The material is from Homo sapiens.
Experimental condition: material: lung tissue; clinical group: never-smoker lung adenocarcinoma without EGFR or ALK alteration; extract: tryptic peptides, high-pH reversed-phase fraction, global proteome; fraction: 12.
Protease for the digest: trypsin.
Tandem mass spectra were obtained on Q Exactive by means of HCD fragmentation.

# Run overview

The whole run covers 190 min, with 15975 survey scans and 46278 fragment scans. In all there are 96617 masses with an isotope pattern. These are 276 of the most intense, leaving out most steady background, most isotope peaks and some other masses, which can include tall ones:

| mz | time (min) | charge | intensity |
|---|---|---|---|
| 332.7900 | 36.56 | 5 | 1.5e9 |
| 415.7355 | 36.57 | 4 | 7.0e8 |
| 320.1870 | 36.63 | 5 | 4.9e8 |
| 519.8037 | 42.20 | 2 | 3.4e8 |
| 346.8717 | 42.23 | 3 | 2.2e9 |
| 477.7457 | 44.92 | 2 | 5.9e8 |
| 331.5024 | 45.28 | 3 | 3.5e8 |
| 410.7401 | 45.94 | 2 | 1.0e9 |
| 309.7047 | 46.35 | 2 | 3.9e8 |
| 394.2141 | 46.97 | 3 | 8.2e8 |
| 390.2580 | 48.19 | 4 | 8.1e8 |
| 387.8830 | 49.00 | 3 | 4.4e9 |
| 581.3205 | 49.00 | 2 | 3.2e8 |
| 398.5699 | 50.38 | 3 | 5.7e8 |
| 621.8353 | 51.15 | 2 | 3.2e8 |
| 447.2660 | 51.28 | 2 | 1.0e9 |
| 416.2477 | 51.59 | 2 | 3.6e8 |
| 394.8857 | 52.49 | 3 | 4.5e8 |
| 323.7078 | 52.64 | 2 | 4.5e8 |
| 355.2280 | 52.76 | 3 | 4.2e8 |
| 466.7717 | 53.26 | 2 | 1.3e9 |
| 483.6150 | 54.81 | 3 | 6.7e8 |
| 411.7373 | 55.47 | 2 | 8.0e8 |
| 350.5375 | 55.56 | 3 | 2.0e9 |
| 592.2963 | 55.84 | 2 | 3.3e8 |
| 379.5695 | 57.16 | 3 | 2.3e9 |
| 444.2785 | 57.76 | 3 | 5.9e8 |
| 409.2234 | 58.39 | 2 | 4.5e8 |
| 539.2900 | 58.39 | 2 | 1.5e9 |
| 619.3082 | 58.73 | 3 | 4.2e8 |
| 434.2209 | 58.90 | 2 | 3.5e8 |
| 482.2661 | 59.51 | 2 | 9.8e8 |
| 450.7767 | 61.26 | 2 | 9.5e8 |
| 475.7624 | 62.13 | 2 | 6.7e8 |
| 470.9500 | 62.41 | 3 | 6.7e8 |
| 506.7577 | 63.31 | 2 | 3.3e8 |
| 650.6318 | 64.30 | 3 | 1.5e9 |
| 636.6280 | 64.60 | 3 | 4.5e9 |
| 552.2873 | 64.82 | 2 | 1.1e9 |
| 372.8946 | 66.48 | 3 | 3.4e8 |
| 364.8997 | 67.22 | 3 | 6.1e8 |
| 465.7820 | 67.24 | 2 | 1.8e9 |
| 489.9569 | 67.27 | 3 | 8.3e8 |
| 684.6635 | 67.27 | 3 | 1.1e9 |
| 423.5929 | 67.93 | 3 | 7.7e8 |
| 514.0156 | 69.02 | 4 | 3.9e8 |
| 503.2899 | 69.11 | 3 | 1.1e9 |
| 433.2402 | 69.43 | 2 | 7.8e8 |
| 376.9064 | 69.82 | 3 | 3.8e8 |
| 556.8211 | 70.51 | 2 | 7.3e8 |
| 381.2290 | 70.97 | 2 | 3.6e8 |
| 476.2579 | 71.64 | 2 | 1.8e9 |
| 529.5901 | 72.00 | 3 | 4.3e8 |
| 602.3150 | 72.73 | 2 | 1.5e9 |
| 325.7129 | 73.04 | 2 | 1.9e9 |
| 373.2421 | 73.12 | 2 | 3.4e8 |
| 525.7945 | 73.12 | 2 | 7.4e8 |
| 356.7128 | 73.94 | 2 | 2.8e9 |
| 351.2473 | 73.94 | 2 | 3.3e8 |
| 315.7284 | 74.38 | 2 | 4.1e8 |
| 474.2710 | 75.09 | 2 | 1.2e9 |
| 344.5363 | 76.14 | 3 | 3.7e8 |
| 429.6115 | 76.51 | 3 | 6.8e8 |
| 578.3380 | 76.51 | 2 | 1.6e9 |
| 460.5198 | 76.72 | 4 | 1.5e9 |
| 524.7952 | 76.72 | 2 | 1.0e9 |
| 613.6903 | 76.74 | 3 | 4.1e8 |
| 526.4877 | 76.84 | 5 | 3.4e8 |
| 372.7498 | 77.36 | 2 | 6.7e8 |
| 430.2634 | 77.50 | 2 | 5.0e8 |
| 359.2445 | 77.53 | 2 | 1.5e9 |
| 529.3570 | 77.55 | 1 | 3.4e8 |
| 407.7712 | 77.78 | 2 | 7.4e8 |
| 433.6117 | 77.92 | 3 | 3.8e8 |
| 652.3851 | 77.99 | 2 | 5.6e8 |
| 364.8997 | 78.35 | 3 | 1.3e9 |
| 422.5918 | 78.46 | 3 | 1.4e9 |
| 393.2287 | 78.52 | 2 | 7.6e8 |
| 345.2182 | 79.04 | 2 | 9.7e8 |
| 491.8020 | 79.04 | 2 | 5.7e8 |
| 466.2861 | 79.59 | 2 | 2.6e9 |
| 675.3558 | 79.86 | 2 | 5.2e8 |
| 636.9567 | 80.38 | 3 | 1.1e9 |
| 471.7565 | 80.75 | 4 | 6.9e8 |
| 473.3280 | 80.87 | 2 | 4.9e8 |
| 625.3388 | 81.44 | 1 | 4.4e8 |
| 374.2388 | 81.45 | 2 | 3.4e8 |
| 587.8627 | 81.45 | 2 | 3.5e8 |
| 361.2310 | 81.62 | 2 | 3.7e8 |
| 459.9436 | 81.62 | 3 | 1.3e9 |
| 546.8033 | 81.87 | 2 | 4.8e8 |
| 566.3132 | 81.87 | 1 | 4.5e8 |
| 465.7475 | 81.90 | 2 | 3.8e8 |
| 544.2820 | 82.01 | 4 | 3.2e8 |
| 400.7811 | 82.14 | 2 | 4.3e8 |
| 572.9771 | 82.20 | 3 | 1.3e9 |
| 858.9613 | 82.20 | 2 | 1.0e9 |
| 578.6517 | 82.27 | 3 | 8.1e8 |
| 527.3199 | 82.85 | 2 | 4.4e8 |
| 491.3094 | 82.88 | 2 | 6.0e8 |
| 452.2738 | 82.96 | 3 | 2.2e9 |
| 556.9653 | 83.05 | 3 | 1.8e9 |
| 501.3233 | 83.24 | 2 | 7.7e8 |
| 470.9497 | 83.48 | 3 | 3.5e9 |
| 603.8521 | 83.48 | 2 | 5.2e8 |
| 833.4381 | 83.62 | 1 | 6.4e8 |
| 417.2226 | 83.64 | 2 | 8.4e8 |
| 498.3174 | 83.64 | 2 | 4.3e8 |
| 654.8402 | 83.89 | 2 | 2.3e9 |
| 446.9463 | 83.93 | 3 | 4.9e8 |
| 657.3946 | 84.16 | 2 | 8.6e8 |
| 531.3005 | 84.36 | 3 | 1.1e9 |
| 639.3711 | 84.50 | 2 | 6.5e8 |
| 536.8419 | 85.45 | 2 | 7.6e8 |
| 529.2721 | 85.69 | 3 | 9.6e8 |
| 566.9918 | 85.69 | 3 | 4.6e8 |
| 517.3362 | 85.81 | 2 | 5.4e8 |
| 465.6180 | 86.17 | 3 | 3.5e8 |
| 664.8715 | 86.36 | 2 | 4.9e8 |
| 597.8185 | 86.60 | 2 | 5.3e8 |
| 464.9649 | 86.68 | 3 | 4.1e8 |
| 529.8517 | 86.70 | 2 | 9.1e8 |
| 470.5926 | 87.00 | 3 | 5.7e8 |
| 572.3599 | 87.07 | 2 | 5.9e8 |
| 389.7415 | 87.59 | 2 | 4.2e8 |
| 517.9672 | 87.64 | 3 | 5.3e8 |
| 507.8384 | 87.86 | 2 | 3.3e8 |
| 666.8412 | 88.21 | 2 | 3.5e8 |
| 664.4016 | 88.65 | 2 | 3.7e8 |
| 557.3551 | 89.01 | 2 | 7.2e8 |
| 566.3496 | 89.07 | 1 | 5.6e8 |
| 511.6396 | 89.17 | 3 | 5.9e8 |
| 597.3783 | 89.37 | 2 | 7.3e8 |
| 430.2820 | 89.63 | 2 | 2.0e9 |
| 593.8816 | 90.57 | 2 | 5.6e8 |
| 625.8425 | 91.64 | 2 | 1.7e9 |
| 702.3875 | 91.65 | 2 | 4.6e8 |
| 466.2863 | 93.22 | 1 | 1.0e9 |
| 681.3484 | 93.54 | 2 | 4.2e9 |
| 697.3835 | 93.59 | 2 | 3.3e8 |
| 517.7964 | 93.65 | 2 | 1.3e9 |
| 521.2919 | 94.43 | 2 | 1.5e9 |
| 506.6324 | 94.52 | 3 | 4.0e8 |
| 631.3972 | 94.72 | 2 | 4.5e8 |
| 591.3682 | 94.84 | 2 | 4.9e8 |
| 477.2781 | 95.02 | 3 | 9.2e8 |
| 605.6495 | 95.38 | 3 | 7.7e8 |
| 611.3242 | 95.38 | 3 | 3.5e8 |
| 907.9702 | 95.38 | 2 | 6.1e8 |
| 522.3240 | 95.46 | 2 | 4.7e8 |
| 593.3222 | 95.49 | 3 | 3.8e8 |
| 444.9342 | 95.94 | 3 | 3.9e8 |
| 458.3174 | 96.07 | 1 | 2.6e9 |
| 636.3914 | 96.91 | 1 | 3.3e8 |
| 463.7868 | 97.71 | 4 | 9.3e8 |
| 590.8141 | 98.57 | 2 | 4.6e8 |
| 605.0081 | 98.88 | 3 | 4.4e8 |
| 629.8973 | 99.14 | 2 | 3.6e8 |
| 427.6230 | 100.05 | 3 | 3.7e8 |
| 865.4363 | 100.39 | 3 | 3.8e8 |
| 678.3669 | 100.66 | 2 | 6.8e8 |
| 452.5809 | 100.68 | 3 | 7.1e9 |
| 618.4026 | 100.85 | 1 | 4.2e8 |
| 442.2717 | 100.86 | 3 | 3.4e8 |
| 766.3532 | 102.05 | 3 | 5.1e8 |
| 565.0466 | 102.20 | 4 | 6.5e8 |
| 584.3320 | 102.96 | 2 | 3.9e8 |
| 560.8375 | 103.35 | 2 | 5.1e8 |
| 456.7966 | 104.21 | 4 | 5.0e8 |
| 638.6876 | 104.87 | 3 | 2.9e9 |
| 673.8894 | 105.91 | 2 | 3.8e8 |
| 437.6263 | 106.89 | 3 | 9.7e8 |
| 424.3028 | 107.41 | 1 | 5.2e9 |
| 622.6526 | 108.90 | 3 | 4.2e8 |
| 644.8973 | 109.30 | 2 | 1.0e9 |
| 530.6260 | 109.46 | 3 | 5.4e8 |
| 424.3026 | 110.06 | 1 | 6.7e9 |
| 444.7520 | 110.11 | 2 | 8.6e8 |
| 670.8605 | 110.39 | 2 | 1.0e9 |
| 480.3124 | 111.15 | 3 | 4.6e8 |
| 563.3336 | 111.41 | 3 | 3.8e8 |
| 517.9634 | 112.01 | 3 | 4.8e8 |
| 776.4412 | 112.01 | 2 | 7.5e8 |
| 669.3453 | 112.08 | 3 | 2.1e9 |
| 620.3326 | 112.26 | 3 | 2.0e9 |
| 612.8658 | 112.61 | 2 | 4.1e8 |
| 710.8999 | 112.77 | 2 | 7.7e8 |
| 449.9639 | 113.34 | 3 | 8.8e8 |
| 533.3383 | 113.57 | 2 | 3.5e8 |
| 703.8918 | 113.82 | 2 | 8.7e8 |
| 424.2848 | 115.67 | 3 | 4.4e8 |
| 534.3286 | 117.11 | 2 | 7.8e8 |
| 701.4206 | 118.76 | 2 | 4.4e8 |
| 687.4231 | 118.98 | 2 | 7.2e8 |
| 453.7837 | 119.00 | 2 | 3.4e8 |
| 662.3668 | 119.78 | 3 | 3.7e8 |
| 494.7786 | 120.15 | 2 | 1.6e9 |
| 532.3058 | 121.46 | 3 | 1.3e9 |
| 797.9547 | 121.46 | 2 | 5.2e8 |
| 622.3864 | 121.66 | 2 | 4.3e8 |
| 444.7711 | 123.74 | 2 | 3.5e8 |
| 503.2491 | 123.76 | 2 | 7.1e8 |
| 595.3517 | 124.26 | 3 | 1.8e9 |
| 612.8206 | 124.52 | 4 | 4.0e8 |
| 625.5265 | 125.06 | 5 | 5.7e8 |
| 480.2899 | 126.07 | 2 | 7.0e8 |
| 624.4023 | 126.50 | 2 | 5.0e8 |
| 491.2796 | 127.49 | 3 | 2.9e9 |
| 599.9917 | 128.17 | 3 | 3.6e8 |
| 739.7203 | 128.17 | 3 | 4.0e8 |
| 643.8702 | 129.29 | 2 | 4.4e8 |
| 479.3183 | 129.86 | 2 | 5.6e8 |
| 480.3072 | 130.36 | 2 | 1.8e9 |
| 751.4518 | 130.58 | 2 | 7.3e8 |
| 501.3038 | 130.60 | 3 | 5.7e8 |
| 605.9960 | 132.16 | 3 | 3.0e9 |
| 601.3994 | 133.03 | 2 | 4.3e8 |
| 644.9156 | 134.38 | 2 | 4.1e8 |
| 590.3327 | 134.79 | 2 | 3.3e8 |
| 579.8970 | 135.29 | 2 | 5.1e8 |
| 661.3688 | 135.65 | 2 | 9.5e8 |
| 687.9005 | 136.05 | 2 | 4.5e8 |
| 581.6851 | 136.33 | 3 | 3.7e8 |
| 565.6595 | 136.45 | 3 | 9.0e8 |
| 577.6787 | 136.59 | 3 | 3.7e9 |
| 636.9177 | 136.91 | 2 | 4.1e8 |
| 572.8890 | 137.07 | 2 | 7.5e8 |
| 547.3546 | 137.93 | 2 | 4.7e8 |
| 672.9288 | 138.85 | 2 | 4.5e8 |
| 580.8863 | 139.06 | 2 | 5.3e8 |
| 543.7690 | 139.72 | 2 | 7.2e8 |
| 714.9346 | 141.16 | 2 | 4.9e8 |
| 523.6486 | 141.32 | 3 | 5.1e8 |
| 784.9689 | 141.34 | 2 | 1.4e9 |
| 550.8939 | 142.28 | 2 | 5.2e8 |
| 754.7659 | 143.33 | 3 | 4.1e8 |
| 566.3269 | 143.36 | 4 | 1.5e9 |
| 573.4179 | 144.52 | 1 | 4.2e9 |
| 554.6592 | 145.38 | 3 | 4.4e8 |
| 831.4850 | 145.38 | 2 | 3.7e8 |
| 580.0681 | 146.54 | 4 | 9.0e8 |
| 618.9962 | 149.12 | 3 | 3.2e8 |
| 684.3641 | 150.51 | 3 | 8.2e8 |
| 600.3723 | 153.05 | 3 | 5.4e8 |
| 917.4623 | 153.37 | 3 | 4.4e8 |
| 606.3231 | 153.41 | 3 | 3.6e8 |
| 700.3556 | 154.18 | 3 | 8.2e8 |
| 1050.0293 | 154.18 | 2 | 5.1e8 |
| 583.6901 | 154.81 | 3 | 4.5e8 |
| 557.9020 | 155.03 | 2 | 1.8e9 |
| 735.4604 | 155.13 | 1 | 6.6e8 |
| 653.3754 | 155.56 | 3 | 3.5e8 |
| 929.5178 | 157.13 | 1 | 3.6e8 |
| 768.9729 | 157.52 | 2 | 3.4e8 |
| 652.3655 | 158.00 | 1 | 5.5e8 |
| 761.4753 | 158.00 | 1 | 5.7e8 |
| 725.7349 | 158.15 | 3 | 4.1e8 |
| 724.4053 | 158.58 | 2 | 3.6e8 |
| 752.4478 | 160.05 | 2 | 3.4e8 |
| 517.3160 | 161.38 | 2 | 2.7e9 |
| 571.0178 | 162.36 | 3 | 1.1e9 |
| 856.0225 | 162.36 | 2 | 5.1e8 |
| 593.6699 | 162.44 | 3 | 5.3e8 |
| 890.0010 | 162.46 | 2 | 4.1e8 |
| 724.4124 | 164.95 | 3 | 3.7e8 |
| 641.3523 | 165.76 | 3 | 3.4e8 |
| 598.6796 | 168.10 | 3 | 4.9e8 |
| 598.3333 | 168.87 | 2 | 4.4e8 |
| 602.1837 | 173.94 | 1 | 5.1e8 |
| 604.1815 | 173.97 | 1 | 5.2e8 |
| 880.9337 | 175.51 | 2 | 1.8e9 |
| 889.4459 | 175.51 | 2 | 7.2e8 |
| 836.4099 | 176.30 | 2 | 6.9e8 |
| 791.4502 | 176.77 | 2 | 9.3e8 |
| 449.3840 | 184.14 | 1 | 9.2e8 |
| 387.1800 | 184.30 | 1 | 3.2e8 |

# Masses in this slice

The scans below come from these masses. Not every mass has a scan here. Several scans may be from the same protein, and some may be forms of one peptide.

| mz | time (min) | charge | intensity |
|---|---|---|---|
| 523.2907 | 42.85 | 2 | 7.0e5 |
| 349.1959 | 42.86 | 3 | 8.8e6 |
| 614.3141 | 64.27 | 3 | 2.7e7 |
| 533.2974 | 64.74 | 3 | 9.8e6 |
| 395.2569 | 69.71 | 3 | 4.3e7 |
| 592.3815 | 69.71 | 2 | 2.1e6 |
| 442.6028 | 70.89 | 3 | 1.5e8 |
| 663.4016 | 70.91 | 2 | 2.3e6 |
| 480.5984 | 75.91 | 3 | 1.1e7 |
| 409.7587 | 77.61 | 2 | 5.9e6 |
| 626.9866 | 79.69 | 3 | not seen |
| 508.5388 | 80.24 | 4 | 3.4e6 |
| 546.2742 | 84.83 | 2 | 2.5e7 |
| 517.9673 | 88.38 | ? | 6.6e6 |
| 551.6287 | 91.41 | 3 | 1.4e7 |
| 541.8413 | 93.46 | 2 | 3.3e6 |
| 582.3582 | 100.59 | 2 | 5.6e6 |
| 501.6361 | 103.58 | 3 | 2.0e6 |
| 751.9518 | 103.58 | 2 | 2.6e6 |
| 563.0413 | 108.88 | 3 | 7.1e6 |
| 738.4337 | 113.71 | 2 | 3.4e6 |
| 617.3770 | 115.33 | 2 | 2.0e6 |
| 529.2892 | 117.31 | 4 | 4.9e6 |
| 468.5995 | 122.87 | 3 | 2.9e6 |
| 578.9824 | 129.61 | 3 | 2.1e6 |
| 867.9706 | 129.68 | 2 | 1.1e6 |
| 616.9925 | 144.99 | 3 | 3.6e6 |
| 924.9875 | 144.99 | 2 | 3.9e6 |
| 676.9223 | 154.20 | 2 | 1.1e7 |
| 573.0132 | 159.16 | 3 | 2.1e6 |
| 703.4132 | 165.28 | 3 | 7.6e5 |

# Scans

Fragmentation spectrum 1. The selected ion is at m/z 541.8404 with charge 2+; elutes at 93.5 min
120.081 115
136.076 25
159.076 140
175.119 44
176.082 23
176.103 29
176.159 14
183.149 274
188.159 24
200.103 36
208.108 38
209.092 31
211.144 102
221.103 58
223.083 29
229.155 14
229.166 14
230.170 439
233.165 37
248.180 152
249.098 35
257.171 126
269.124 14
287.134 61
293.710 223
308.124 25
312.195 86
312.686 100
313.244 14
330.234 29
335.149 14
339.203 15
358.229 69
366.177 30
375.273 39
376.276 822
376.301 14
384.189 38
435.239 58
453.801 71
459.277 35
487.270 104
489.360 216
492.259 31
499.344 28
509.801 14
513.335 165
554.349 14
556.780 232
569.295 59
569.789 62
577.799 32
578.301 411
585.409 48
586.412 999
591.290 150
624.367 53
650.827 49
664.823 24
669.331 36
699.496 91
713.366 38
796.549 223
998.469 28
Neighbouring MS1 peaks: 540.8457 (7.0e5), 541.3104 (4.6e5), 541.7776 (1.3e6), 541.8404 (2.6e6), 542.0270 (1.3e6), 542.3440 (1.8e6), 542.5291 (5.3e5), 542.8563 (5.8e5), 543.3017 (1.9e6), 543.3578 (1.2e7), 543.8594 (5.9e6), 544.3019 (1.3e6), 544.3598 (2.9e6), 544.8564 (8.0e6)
Labelled peaks:
y1 376.276
y2 489.360
y3 586.412
y4 699.496
y5 796.549
b2 159.076
b3 287.134
b4 384.189
b3-H2O 269.124
b4-H2O 366.177
QPL internal 339.203
whole tag 230.170
Peptide candidates:
1. SAQPLPLK(+229.16): 0.99

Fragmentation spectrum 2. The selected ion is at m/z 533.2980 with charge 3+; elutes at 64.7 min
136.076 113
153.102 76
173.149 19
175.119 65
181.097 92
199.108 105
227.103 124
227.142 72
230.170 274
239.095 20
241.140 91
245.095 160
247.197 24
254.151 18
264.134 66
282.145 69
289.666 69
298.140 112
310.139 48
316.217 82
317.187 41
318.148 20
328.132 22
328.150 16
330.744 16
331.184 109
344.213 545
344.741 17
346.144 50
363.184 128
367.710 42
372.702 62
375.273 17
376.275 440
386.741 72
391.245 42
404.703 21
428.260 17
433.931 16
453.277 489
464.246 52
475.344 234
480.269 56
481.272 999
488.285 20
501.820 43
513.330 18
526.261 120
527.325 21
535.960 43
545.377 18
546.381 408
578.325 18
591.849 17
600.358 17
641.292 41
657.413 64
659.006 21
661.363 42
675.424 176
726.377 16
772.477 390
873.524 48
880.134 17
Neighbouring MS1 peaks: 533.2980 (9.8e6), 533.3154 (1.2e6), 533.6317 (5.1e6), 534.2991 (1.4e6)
Labelled peaks:
y1 376.275
y2 475.344
y3 546.381
y4 675.424
y5 772.477
y5(2+) 386.741
y6 873.524
b1 344.213
b2 481.272
b2(2+) 241.140
b3 578.325
b3(2+) 289.666
b4(2+) 363.184
y4-H2O 657.413
y6-H2O(2+) 428.260
b2-NH3 464.246
b4-CH4SO 661.363
b5-H2O(2+) 404.703
a1 316.217
a2 453.277
TP-H2O internal 181.097
TP internal 199.108
PE internal 227.103
PM(+15.99) internal 245.095
PEA internal 298.140
TPE-H2O internal 310.139
PM(+15.99)T-H2O internal 328.132
TPE internal 328.150
PM(+15.99)T internal 346.144
whole tag 230.170
Peptide candidates:
1. (+229.16)-NHPM(+15.99)TPEAVK(+229.16): 0.99

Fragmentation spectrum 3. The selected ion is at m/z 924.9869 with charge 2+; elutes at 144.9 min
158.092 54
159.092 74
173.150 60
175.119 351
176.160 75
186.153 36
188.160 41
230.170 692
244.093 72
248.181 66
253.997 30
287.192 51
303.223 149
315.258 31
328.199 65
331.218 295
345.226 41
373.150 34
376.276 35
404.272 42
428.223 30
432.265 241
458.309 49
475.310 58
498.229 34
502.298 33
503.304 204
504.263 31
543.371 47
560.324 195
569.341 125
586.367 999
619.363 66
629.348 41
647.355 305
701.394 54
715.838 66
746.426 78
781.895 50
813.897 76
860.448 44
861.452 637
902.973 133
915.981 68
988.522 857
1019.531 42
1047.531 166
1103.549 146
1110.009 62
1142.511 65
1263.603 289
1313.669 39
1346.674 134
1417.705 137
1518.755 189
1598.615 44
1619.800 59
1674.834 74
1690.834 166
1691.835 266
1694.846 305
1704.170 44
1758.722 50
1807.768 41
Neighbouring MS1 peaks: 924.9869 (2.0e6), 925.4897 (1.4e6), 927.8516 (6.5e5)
Labelled peaks:
y1 175.119
y3 345.226
y4 458.309
y5 586.367
y6 701.394
y8 988.522
y9 1103.549
y12 1346.674
y13 1417.705
y14 1518.755
b1 331.218
b2 432.265
b3 503.304
b4 560.324
b5 647.355
b6 746.426
b7 861.452
b8 1047.531
b10 1263.603
y1-NH3 158.092
y3-NH3 328.199
y5-NH3 569.341
b5-H2O 629.348
a1 303.223
a2 404.272
a3 475.310
a5 619.363
a8 1019.531
precursor-H2O(2+) 915.981
DQ internal 244.093
immonium W 159.092
whole tag 230.170
Peptide candidates:
1. (+229.16)-TTAGSVDWTDQLGLR: 0.99

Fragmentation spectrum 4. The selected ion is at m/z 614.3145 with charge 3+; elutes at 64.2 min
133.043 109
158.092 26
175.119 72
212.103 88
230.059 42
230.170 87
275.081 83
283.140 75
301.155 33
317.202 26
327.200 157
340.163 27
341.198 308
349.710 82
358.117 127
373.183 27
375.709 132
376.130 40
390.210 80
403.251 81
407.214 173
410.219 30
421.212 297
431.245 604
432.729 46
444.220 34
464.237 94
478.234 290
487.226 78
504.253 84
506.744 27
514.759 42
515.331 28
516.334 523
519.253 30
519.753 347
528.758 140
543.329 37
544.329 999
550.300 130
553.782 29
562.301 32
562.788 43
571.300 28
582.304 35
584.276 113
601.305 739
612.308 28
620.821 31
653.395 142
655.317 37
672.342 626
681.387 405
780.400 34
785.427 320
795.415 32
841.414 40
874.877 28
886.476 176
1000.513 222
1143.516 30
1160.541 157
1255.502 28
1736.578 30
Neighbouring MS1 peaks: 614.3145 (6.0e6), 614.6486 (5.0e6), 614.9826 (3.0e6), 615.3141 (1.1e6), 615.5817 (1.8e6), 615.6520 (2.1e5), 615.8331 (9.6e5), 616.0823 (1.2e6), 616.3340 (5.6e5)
Labelled peaks:
y1 175.119
y4 390.210
y5 504.253
y6 601.305
y6(2+) 301.155
y7 672.342
y8 785.427
y9 886.476
y10 1000.513
y11 1160.541
b1 317.202
b2 431.245
b3 544.329
b4 681.387
b4(2+) 341.198
b5 841.414
b5(2+) 421.212
b6(2+) 478.234
b7(2+) 528.758
b9(2+) 620.821
y1-NH3 158.092
y4-NH3 373.183
y5-NH3 487.226
y6-NH3 584.276
y7-NH3 655.317
y11-NH3 1143.516
b7-H2O(2+) 519.753
b9-NH3(2+) 612.308
a2 403.251
a3 516.334
a4 653.395
PN internal 212.103
C(+57.02)N internal 275.081
APN internal 283.140
PNAG internal 340.163
C(+57.02)NT-H2O internal 358.117
C(+57.02)NT internal 376.130
immonium C(cam) 133.043
whole tag 230.170
Peptide candidates:
1. (+229.16)-SNIHC(+57.02)NTIAPNAGSR: 0.99

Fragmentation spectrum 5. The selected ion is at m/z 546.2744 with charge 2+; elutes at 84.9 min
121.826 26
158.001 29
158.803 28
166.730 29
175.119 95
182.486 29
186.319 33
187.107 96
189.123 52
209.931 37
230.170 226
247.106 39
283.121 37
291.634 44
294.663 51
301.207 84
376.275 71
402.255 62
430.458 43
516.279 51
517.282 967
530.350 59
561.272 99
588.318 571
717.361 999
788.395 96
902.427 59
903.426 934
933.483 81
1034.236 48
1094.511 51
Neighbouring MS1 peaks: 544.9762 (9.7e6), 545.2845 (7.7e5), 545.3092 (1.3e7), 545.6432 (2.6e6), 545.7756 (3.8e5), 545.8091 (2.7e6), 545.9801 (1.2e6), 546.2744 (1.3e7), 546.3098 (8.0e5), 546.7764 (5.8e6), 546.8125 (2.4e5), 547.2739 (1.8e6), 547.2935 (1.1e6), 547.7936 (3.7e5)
Labelled peaks:
y2 189.123
b1 301.207
b2 402.255
b3 517.282
b4 588.318
b5 717.361
b6 788.395
b7 903.426
whole tag 230.170
Peptide candidates:
1. (+229.16)-ATDAEADVA: 0.99

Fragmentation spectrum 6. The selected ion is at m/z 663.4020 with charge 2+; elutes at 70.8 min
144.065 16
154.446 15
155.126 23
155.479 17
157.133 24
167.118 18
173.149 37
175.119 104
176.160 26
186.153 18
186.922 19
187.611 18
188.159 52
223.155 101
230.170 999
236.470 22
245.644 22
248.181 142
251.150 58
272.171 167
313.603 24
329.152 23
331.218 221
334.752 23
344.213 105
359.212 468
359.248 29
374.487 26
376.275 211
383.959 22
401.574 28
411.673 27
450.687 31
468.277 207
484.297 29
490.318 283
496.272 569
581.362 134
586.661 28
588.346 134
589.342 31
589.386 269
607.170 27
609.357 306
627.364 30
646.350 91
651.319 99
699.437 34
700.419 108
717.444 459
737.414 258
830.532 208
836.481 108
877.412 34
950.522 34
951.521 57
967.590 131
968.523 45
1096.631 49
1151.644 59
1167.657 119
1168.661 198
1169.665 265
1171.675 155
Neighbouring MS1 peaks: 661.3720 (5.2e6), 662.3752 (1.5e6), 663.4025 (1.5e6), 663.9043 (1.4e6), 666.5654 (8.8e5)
Labelled peaks:
y1 376.275
y2 490.318
y3 589.386
y4 717.444
y5 830.532
y6 967.590
y6(2+) 484.297
b1 359.212
b2 496.272
b3 609.357
b4 737.414
b5 836.481
b6 950.522
y1-NH3 359.248
y4-H2O 699.437
y4-NH3 700.419
a1 331.218
a2 468.277
a3 581.362
HI-CO internal 223.155
HI internal 251.150
whole tag 230.170
Peptide candidates:
1. (+229.16)-EHIQVNK(+229.16): 0.99

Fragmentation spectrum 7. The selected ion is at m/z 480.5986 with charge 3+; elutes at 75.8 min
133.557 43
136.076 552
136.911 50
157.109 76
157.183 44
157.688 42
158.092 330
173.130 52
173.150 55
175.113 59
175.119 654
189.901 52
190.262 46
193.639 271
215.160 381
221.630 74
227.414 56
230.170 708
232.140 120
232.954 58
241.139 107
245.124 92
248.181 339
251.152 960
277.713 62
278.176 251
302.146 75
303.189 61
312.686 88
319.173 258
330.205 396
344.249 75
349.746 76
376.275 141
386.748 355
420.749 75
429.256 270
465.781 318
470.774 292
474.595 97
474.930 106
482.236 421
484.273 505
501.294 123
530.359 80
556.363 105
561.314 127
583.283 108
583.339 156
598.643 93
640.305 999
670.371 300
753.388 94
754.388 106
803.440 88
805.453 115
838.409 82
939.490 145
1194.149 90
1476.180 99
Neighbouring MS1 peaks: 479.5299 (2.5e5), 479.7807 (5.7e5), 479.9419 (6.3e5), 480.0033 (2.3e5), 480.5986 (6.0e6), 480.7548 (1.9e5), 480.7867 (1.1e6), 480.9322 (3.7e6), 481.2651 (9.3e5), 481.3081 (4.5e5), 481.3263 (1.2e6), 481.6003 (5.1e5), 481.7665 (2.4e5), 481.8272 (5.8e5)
Labelled peaks:
y1 175.119
y3 319.173
y4 482.236
y5 583.283
y6 640.305
y7 753.388
y9 939.490
b1(2+) 193.639
b2 501.294
b2(2+) 251.152
b6(2+) 429.256
b8(2+) 561.314
y1-H2O 157.109
y1-NH3 158.092
y2-NH3 245.124
y3-NH3 302.146
b2-NH3 484.273
b3-NH3 583.339
b4-NH3 670.371
b7-H2O(2+) 470.774
precursor-H2O(3+) 474.595
immonium Y 136.076
whole tag 230.170
precursor-H2O(3+) M+1 474.930
Peptide candidates:
1. (+229.16)-RDVSLGTYGSR: 0.99

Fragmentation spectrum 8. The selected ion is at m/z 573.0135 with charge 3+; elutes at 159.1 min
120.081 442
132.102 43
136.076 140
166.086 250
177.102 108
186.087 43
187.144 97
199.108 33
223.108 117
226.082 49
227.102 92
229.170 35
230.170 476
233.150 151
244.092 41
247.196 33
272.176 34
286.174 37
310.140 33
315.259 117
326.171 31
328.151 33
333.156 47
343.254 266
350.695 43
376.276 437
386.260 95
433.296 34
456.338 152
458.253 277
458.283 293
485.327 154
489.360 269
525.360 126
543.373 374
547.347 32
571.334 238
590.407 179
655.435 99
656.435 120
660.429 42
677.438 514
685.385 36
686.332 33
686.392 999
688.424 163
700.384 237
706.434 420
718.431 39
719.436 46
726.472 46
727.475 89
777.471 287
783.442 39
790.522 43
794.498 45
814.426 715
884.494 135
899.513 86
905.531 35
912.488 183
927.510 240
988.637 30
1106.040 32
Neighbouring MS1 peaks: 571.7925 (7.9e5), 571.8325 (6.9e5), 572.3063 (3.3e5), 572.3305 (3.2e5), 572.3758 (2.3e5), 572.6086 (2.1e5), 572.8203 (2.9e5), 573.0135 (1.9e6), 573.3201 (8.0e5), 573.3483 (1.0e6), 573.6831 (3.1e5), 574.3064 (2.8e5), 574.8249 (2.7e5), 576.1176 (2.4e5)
Labelled peaks:
y1 376.276
y2 489.360
y3 590.407
y4 677.438
y5 790.522
b2 458.253
b4 700.384
b5 814.426
b6 927.510
a6 899.513
whole tag 230.170
Peptide candidates:
1. (+229.16)-NNIENLISTLK(+229.16): 0.99

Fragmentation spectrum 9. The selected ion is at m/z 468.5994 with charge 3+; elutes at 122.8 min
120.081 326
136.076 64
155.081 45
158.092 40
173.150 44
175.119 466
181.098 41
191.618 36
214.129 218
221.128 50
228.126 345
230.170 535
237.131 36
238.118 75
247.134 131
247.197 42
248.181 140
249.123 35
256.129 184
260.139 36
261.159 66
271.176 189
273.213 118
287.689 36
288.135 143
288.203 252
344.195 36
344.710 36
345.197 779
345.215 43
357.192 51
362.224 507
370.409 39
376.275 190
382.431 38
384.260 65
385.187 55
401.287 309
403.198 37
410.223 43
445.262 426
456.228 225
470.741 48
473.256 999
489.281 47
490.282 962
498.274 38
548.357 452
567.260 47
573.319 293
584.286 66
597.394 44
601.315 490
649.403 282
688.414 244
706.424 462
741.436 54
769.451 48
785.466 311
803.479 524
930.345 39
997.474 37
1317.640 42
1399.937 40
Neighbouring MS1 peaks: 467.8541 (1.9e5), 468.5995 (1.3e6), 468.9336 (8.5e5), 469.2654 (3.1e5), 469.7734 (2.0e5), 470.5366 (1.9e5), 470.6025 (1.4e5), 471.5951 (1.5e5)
Labelled peaks:
y1 175.119
y2 288.203
y3 401.287
y4 548.357
y5 649.403
y6 706.424
y7 803.479
b1 345.197
b2 473.256
b3 601.315
y1-NH3 158.092
y2-NH3 271.176
y3-NH3 384.260
y6-H2O 688.414
y6-H2O(2+) 344.710
y7-H2O 785.466
b2-NH3 456.228
b3-NH3 584.286
a2 445.262
a3 573.319
PG internal 155.081
TF-CO internal 221.128
PGT-H2O internal 238.118
TF internal 249.123
PGT internal 256.129
FL internal 261.159
PGTF internal 403.198
immonium F 120.081
whole tag 230.170
Peptide candidates:
1. (+229.16)-DQQPGTFLLR: 0.99

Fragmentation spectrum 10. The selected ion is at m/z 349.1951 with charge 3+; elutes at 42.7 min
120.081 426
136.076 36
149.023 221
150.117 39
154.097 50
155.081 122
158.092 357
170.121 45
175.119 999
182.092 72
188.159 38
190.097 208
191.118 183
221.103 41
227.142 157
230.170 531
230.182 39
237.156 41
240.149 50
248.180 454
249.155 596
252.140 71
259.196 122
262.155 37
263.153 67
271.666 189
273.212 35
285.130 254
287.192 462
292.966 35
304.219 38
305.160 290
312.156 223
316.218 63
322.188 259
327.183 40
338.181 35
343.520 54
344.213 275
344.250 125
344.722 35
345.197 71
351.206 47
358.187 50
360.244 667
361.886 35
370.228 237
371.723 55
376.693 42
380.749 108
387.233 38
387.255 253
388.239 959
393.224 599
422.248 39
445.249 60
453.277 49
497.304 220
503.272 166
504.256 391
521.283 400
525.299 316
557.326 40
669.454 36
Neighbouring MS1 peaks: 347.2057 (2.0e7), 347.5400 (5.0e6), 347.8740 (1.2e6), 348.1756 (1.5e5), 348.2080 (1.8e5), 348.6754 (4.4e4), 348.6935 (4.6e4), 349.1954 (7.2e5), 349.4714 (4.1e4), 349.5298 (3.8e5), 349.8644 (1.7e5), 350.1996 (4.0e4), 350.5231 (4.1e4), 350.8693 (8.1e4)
Labelled peaks:
y1 175.119
y2 322.188
y3 393.224
y4 521.283
b1 287.192
b2 388.239
b3 525.299
b3(2+) 263.153
b4(2+) 327.183
y1-NH3 158.092
y2-NH3 305.160
y4-H2O 503.272
y4-NH3 504.256
b2-H2O 370.228
a1 259.196
a2 360.244
a3 497.304
precursor-NH3(3+) 343.520
immonium F 120.081
whole tag 230.170
Peptide candidates:
1. (+229.16)-GTHQAFR: 0.99

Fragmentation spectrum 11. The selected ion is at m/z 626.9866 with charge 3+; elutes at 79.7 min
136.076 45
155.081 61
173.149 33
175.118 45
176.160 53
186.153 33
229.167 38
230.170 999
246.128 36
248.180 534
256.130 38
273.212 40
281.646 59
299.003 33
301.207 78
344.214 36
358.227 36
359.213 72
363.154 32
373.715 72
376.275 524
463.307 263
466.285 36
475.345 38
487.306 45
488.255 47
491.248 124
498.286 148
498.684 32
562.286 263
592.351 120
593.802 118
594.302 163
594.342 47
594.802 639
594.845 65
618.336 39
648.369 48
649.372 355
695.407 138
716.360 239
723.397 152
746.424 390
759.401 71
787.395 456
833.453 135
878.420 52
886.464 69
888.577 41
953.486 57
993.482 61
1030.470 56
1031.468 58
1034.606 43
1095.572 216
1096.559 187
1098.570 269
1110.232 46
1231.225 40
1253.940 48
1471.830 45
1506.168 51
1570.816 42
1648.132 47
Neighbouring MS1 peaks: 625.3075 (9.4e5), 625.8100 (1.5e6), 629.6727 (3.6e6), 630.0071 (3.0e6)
Labelled peaks:
y1 376.275
y2 463.307
y3 592.351
y4 649.372
y5 746.424
y5(2+) 373.715
y6 833.453
y7 993.482
b1 344.214
b2 491.248
b3 562.286
b5 716.360
b6 787.395
b7 886.464
b3-CH4SO 498.286
b6-CH4SO 723.397
a6 759.401
whole tag 230.170
Peptide candidates:
1. (+229.16)-NM(+15.99)APGAVC(+57.02)SPGESK(+229.16): 0.99

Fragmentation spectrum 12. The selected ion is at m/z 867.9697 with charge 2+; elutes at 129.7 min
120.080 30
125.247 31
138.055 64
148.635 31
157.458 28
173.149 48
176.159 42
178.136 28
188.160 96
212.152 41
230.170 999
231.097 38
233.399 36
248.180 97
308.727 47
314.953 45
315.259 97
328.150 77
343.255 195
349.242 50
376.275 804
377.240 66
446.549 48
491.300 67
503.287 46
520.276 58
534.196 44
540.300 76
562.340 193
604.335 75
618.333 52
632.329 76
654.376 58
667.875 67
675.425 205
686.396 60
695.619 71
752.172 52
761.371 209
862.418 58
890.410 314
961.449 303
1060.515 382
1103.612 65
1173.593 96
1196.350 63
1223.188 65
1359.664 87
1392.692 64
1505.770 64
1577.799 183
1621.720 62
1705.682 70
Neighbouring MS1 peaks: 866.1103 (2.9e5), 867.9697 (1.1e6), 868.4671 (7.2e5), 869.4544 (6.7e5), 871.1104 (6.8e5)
Labelled peaks:
y1 376.275
y2 491.300
y3 562.340
y4 675.425
y8 1103.612
y10 1392.692
b1 343.255
b2 503.287
b3 632.329
b4 761.371
b5 890.410
b6 961.449
b7 1060.515
b8 1173.593
b10 1359.664
a1 315.259
a3 604.335
a5 862.418
whole tag 230.170
Peptide candidates:
1. (+229.16)-LC(+57.02)EEEAVIADK(+229.16): 0.99

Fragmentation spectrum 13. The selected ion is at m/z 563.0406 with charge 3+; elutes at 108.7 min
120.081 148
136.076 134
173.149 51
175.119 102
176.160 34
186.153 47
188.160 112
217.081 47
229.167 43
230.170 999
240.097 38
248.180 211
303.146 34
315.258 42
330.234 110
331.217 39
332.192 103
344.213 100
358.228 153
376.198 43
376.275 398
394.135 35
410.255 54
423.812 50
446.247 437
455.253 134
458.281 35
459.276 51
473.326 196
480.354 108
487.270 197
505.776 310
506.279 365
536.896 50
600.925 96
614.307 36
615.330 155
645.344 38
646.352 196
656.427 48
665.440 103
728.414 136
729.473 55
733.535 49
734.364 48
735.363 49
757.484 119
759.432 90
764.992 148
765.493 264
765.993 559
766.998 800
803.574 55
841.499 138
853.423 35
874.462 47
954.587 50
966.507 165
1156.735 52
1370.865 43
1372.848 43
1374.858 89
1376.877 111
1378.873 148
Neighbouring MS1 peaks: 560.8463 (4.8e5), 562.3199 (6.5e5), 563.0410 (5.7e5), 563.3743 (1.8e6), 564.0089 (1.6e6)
Labelled peaks:
y1 376.275
y2 733.535
y3(2+) 423.812
y4(2+) 480.354
y5(2+) 536.896
y6(2+) 600.925
y7(2+) 665.440
b1 358.228
b2 487.270
b3 615.330
b4 728.414
b5 841.499
b6 954.587
b7(2+) 656.427
a1 330.234
a2 459.276
whole tag 230.170
Peptide candidates:
1. (+229.16)-QEQLLLK(+229.16)K(+229.16): 0.99

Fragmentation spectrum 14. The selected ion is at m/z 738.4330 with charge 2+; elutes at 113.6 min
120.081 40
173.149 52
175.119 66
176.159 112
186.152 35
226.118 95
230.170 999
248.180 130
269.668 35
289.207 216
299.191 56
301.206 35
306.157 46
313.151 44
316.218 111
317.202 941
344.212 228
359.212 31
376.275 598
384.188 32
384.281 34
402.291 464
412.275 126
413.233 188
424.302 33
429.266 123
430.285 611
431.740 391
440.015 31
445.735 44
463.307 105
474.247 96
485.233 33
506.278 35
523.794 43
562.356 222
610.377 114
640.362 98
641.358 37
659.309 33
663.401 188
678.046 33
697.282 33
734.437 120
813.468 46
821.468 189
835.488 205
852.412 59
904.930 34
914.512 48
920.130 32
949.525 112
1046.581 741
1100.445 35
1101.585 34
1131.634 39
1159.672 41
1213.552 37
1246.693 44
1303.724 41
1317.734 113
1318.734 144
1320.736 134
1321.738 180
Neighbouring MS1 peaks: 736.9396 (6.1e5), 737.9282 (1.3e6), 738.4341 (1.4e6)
Labelled peaks:
y1 376.275
y2 562.356
y3 663.401
y4 734.437
y5 821.468
y6 949.525
y7 1046.581
y7(2+) 523.794
y8 1159.672
b1 317.202
b2 430.285
b6 813.468
b7 914.512
y4-NH3(2+) 359.212
b2-H2O 412.275
a1 289.207
a2 402.291
PQ internal 226.118
PQS internal 313.151
PQSA internal 384.188
PQSAT internal 485.233
whole tag 230.170
Peptide candidates:
1. (+229.16)-SIPQSATWK(+229.16): 0.99

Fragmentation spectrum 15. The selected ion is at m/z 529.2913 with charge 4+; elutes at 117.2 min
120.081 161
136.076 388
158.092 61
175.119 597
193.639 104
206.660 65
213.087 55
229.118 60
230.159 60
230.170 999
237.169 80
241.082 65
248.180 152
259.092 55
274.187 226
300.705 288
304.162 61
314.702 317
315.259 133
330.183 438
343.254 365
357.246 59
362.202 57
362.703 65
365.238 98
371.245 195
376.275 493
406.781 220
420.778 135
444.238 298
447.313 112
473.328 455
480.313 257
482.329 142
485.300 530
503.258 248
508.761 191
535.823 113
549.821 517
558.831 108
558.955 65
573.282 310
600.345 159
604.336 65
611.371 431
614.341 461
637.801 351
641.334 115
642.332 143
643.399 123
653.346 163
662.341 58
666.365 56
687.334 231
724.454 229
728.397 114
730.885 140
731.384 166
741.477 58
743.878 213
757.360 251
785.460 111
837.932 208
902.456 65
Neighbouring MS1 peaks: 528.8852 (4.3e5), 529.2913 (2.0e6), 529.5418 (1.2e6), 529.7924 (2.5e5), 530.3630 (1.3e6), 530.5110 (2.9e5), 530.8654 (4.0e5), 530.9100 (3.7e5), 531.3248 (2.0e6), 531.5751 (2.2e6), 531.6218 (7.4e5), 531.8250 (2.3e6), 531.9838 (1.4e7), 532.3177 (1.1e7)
Labelled peaks:
y1 175.119
y2 304.162
y4 503.258
y5(2+) 330.183
y7(2+) 444.238
y8(2+) 508.761
y9(2+) 573.282
y10(2+) 637.801
y11(2+) 687.334
y12(2+) 743.878
b1(2+) 193.639
b3(2+) 314.702
b4 741.477
b4(2+) 371.245
b5(2+) 420.778
b6(2+) 485.300
b7(2+) 549.821
b8(2+) 614.341
b10(2+) 728.397
b13(3+) 604.336
y1-NH3 158.092
y5-NH3 642.332
y6-NH3 757.360
b2-NH3 482.329
b3-NH3 611.371
b4-NH3 724.454
VE internal 229.118
EE-H2O internal 241.082
EE internal 259.092
whole tag 230.170
Peptide candidates:
1. (+229.16)-RIQ(+0.98)LVEEELDRAQER: 0.95

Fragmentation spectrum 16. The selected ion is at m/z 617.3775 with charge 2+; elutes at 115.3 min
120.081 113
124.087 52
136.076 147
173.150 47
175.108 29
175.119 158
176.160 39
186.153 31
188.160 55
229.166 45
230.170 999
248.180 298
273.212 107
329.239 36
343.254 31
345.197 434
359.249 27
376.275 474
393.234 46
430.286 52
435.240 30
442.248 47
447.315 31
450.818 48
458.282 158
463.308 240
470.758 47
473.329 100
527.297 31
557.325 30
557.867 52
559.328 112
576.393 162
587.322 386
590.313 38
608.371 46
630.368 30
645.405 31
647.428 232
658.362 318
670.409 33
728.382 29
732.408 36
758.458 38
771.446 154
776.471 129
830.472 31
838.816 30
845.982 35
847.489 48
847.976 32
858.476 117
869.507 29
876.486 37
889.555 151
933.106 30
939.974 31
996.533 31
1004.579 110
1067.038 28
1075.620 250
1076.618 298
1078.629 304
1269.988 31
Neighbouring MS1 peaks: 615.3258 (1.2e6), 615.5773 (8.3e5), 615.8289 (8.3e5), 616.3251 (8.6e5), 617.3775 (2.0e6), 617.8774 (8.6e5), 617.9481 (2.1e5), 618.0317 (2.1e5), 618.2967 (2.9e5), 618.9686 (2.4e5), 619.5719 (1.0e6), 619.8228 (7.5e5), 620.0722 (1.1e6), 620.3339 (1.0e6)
Labelled peaks:
y1 376.275
y2 463.308
y3 576.393
y4 647.428
y5 776.471
y6 889.555
b1 345.197
b2 458.282
b3 587.322
b4 658.362
b5 771.446
b6 858.476
y1-NH3 359.249
y5-H2O 758.458
a2 430.286
a3 559.328
a4 630.368
precursor-H2O(2+) 608.371
whole tag 230.170
Peptide candidates:
1. (+229.16)-DLEALSK(+229.16): 0.99

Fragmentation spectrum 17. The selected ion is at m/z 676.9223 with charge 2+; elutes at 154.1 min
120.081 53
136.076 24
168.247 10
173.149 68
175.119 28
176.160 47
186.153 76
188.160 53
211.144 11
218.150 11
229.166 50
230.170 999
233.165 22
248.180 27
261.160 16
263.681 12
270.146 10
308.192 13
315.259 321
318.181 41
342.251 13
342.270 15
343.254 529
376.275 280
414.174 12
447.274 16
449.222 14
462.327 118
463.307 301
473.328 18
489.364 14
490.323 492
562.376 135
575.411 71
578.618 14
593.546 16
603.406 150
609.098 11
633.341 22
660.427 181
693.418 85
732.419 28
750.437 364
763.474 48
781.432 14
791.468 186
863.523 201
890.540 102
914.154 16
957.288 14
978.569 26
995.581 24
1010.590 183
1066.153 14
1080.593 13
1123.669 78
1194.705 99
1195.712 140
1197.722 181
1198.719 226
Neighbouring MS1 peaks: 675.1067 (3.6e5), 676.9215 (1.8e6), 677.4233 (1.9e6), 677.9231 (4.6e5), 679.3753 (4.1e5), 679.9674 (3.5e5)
Labelled peaks:
y1 376.275
y2 463.307
y3 562.376
y4 693.418
y5 750.437
y6 863.523
y7 1010.590
b1 343.254
b2 490.323
b3 603.406
b4 660.427
b5 791.468
b6 890.540
a1 315.259
a2 462.327
a3 575.411
a5 763.474
FI-CO internal 233.165
FI internal 261.160
FIG internal 318.181
FIGM internal 449.222
immonium F 120.081
whole tag 230.170
Peptide candidates:
1. (+229.16)-LFIGMVSK(+229.16): 0.99

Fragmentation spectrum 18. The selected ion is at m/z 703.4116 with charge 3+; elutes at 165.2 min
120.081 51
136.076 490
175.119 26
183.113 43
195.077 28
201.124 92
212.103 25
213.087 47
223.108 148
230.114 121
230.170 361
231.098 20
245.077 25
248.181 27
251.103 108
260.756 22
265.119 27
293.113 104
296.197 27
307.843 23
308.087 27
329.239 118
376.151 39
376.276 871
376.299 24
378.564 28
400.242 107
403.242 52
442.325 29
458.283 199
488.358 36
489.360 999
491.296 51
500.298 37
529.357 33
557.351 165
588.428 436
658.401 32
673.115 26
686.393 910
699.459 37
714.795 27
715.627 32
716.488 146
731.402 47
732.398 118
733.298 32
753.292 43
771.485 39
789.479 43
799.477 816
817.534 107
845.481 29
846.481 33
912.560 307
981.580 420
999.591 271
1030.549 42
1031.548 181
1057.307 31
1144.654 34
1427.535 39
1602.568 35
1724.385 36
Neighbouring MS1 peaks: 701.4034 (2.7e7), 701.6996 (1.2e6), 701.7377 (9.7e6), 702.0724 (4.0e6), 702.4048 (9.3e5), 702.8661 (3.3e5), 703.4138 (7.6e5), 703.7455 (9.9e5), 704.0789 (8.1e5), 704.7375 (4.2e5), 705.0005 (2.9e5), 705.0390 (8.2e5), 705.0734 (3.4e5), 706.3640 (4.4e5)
Labelled peaks:
y1 376.276
y2 489.360
y3 588.428
y4 716.488
y5 817.534
b1 329.239
b2 458.283
b3 557.351
b4 686.393
b5 799.477
b6 912.560
b7 999.591
y4-NH3 699.459
b7-H2O 981.580
b8-H2O 1144.654
a3 529.357
a4 658.401
a5 771.485
LS-H2O internal 183.113
LS internal 201.124
TQ-H2O internal 212.103
ET-H2O internal 213.087
SY-CO internal 223.108
TQ internal 230.114
ET internal 231.098
SY internal 251.103
YE-CO internal 265.119
YE internal 293.113
immonium Y 136.076
whole tag 230.170
Peptide candidates:
1. (+229.16)-VEVELLSYETQVLK(+229.16): 0.99

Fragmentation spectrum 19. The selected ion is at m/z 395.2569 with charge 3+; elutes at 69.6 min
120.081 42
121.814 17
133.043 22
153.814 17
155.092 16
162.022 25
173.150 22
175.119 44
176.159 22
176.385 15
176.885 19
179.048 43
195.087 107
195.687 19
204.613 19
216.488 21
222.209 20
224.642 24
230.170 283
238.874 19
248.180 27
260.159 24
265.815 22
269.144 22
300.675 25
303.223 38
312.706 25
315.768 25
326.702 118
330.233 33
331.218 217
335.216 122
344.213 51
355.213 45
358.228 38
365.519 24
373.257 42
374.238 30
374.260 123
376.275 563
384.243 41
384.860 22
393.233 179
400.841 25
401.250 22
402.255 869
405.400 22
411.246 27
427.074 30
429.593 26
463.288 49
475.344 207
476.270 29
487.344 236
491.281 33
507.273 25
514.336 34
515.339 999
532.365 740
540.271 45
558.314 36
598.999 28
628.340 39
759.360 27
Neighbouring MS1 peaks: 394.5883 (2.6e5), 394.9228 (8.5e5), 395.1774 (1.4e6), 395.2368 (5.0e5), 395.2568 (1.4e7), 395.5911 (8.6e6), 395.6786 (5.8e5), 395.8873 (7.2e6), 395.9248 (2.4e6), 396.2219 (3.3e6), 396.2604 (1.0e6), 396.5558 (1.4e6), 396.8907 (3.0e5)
Labelled peaks:
y1 376.275
y2 475.344
y3 532.365
y4(2+) 335.216
b1 331.218
b2 402.255
b3 515.339
b4(2+) 326.702
b5(2+) 355.213
b2-H2O 384.243
a1 303.223
a2 374.260
a3 487.344
HG internal 195.087
whole tag 230.170
Peptide candidates:
1. (+229.16)-TALHGVK(+229.16): 0.99

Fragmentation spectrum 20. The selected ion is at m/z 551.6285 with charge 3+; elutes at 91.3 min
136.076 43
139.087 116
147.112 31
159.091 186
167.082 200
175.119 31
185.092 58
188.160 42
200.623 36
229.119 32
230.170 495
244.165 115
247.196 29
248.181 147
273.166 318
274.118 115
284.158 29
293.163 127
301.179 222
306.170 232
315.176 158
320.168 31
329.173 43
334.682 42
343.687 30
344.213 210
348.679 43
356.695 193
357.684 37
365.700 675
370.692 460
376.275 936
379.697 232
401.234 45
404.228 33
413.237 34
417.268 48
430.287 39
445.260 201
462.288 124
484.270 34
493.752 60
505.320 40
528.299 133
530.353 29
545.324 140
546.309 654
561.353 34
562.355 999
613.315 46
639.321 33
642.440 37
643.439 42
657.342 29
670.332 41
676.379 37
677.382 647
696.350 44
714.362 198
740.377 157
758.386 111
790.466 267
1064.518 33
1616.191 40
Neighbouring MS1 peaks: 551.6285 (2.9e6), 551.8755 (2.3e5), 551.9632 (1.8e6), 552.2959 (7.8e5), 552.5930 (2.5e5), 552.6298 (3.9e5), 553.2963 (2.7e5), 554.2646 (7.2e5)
Labelled peaks: no ion series assigned
Peptide candidates: none found

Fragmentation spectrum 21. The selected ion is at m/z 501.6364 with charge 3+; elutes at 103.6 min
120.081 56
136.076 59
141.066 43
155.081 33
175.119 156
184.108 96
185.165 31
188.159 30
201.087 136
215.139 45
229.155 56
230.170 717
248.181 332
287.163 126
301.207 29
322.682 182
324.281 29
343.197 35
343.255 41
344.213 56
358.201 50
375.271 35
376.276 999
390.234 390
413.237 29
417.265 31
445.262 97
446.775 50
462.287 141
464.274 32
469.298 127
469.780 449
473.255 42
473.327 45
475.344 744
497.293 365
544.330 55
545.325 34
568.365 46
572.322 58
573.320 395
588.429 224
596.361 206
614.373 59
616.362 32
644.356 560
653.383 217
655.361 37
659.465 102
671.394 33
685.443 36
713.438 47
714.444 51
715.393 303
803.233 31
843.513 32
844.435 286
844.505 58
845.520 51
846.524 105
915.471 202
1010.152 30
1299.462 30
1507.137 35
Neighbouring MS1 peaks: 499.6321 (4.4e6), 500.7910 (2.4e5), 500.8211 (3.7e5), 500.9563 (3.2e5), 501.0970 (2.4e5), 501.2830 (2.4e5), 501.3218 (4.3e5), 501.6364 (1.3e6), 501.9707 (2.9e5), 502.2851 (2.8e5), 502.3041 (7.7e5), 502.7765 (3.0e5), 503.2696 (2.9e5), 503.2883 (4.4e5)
Labelled peaks:
y1 376.276
y2 475.344
y3 588.429
y4 659.465
b1 344.213
b2 445.262
b3 573.320
b4 644.356
b5 715.393
b6 844.435
b7 915.471
a2 417.265
a3 545.325
a4 616.362
AE internal 201.087
EALV internal 413.237
whole tag 230.170
Peptide candidates:
1. (+229.16)-NTQAAEALVK(+229.16): 0.99

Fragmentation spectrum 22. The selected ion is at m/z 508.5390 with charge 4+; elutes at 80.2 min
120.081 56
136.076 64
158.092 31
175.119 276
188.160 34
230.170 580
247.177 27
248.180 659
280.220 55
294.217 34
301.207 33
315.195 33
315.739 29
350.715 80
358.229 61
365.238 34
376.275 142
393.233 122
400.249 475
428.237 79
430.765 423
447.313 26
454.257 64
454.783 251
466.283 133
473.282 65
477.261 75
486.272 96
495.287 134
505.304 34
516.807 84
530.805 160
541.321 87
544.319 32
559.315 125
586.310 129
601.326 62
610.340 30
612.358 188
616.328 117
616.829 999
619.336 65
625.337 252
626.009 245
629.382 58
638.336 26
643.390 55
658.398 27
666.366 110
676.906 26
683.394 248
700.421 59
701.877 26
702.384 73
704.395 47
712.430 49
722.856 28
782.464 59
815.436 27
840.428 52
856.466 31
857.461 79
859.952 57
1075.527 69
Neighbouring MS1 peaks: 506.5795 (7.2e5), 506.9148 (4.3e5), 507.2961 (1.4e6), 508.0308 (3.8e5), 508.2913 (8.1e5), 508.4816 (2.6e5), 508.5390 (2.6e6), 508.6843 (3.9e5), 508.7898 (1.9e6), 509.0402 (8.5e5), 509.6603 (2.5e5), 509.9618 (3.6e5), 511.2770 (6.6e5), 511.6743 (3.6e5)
Labelled peaks:
y1 175.119
y5 629.382
y5(2+) 315.195
y6 700.421
y6(2+) 350.715
y7(2+) 400.249
y9(2+) 486.272
y11(2+) 586.310
y14(2+) 722.856
b1(2+) 294.217
b4(2+) 430.765
b5(2+) 466.283
b6(2+) 530.805
b7(2+) 559.315
b8(2+) 616.829
b9(2+) 666.366
b10(2+) 701.877
y1-NH3 158.092
y3-NH3 428.237
y4-NH3 541.321
y5-NH3 612.358
y6-NH3 683.394
y7-NH3 782.464
whole tag 230.170
Peptide candidates:
1. (+229.16)-K(+229.16)ASDAEGDVAALNRR: 0.99

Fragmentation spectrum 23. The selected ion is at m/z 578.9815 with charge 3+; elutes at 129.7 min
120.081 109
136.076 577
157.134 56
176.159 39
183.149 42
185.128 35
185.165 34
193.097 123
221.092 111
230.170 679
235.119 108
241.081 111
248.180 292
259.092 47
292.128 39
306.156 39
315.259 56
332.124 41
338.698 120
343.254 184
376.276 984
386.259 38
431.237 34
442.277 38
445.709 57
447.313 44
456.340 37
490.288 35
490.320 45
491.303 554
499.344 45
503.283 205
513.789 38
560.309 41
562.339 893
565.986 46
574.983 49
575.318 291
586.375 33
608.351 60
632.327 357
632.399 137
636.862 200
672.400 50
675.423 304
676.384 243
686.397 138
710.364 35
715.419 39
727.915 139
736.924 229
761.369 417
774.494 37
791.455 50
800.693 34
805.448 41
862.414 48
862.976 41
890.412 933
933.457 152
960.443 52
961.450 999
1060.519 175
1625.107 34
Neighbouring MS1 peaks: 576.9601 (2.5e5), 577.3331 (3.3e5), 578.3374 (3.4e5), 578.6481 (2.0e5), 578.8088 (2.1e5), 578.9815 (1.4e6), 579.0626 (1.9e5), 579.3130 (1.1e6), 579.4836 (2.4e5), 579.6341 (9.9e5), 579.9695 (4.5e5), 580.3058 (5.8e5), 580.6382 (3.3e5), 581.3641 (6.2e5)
Same neutral mass as scan 12, at another charge and at about the same time. Shared peaks include that scan's b4, b5, b6, b7, y1, y2, y3 and y4.
Labelled peaks:
y1 376.276
y2 491.303
y3 562.339
y4 675.423
y5 774.494
b1 343.254
b2 503.283
b3 632.327
b4 761.369
b5 890.412
b6 961.450
b7 1060.519
a1 315.259
a5 862.414
a6 933.457
IA-CO internal 157.134
IA internal 185.128
EE-H2O internal 241.081
EE internal 259.092
whole tag 230.170
Peptide candidates:
1. (+229.16)-LC(+57.02)EEEAVIADK(+229.16): 0.99

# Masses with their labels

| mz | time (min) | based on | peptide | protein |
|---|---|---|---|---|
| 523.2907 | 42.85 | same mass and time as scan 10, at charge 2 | (+229.16)-GTHQAFR | NBAS |
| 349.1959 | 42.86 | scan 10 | (+229.16)-GTHQAFR | NBAS |
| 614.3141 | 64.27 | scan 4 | (+229.16)-SNIHC(+57.02)NTIAPNAGSR | HSD17B4 |
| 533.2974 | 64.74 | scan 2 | (+229.16)-NHPM(+15.99)TPEAVK(+229.16) | HSD17B4 |
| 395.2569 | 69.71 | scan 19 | (+229.16)-TALHGVK(+229.16) | ACIN1 |
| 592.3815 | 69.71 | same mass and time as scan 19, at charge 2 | (+229.16)-TALHGVK(+229.16) | ACIN1 |
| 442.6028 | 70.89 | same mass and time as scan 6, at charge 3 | (+229.16)-EHIQVNK(+229.16) | RPL17 |
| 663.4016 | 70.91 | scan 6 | (+229.16)-EHIQVNK(+229.16) | RPL17 |
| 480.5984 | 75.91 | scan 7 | (+229.16)-RDVSLGTYGSR | TNKS1BP1 |
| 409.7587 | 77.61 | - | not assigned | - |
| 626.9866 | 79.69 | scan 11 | (+229.16)-NM(+15.99)APGAVC(+57.02)SPGESK(+229.16) | TNKS1BP1 |
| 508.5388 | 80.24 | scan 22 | (+229.16)-K(+229.16)ASDAEGDVAALNRR | a variant or close relative of TPM1 |
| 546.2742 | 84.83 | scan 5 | (+229.16)-ATDAEADVA | TPM1 (or a close relative) |
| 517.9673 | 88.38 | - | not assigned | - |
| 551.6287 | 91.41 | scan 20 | not assigned | - |
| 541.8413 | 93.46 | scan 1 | SAQPLPLK(+229.16) | ACIN1 |
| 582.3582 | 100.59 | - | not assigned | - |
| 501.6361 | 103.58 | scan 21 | (+229.16)-NTQAAEALVK(+229.16) | DST |
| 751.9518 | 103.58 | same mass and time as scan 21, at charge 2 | (+229.16)-NTQAAEALVK(+229.16) | DST |
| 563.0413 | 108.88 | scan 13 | (+229.16)-QEQLLLK(+229.16)K(+229.16) | STAT1 |
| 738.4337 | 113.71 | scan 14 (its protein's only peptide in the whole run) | (+229.16)-SIPQSATWK(+229.16) | GATAD2A (rests on one peptide) |
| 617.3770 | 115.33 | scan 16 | (+229.16)-DLEALSK(+229.16) | DST |
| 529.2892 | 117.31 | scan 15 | (+229.16)-RIQ(+0.98)LVEEELDRAQER | TPM1 (or a close relative) |
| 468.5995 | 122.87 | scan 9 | (+229.16)-DQQPGTFLLR | STAT1 |
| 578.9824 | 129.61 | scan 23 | (+229.16)-LC(+57.02)EEEAVIADK(+229.16) | DST |
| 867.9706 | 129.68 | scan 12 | (+229.16)-LC(+57.02)EEEAVIADK(+229.16) | DST |
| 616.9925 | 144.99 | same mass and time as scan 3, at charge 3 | (+229.16)-TTAGSVDWTDQLGLR | TNKS1BP1 |
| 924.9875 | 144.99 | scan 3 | (+229.16)-TTAGSVDWTDQLGLR | TNKS1BP1 |
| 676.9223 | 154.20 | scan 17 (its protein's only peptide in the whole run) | (+229.16)-LFIGMVSK(+229.16) | CELF2 (rests on one peptide) |
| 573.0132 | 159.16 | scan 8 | (+229.16)-NNIENLISTLK(+229.16) | DST |
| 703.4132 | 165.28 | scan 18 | (+229.16)-VEVELLSYETQVLK(+229.16) | DST |

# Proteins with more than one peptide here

- Scans 1 and 19: 2 peptides of Apoptotic chromatin condensation inducer in the nucleus (ACIN1, Q9UKV3). These scans cover residues 525-532 and 1067-1073 of its 1341 residues.
- Scans 2 and 4: 2 peptides of Peroxisomal multifunctional enzyme type 2 (HSD17B4, P51659). These scans cover residues 185-199 and 261-270 of its 736 residues.
- Scans 3, 7 and 11: 3 peptides of 182 kDa tankyrase-1-binding protein (TNKS1BP1, Q9C0C2). These scans cover residues 933-943, 1154-1168 and 1289-1302 of its 1729 residues.
- Scans 5, 15 and 22: 3 peptides of Tropomyosin alpha-1 chain (TPM1, P09493) or of its close relatives.
- Scans 8, 12, 16, 18, 21 and 23: 5 peptides of Dystonin (DST, Q03001). These scans cover residues 1180-1189, 1195-1216, 5254-5260 and 5738-5751 of its 7570 residues.
- Scans 9 and 13: 2 peptides of Signal transducer and activator of transcription 1-alpha/beta (STAT1, P42224). These scans cover residues 194-201 and 593-602 of its 750 residues.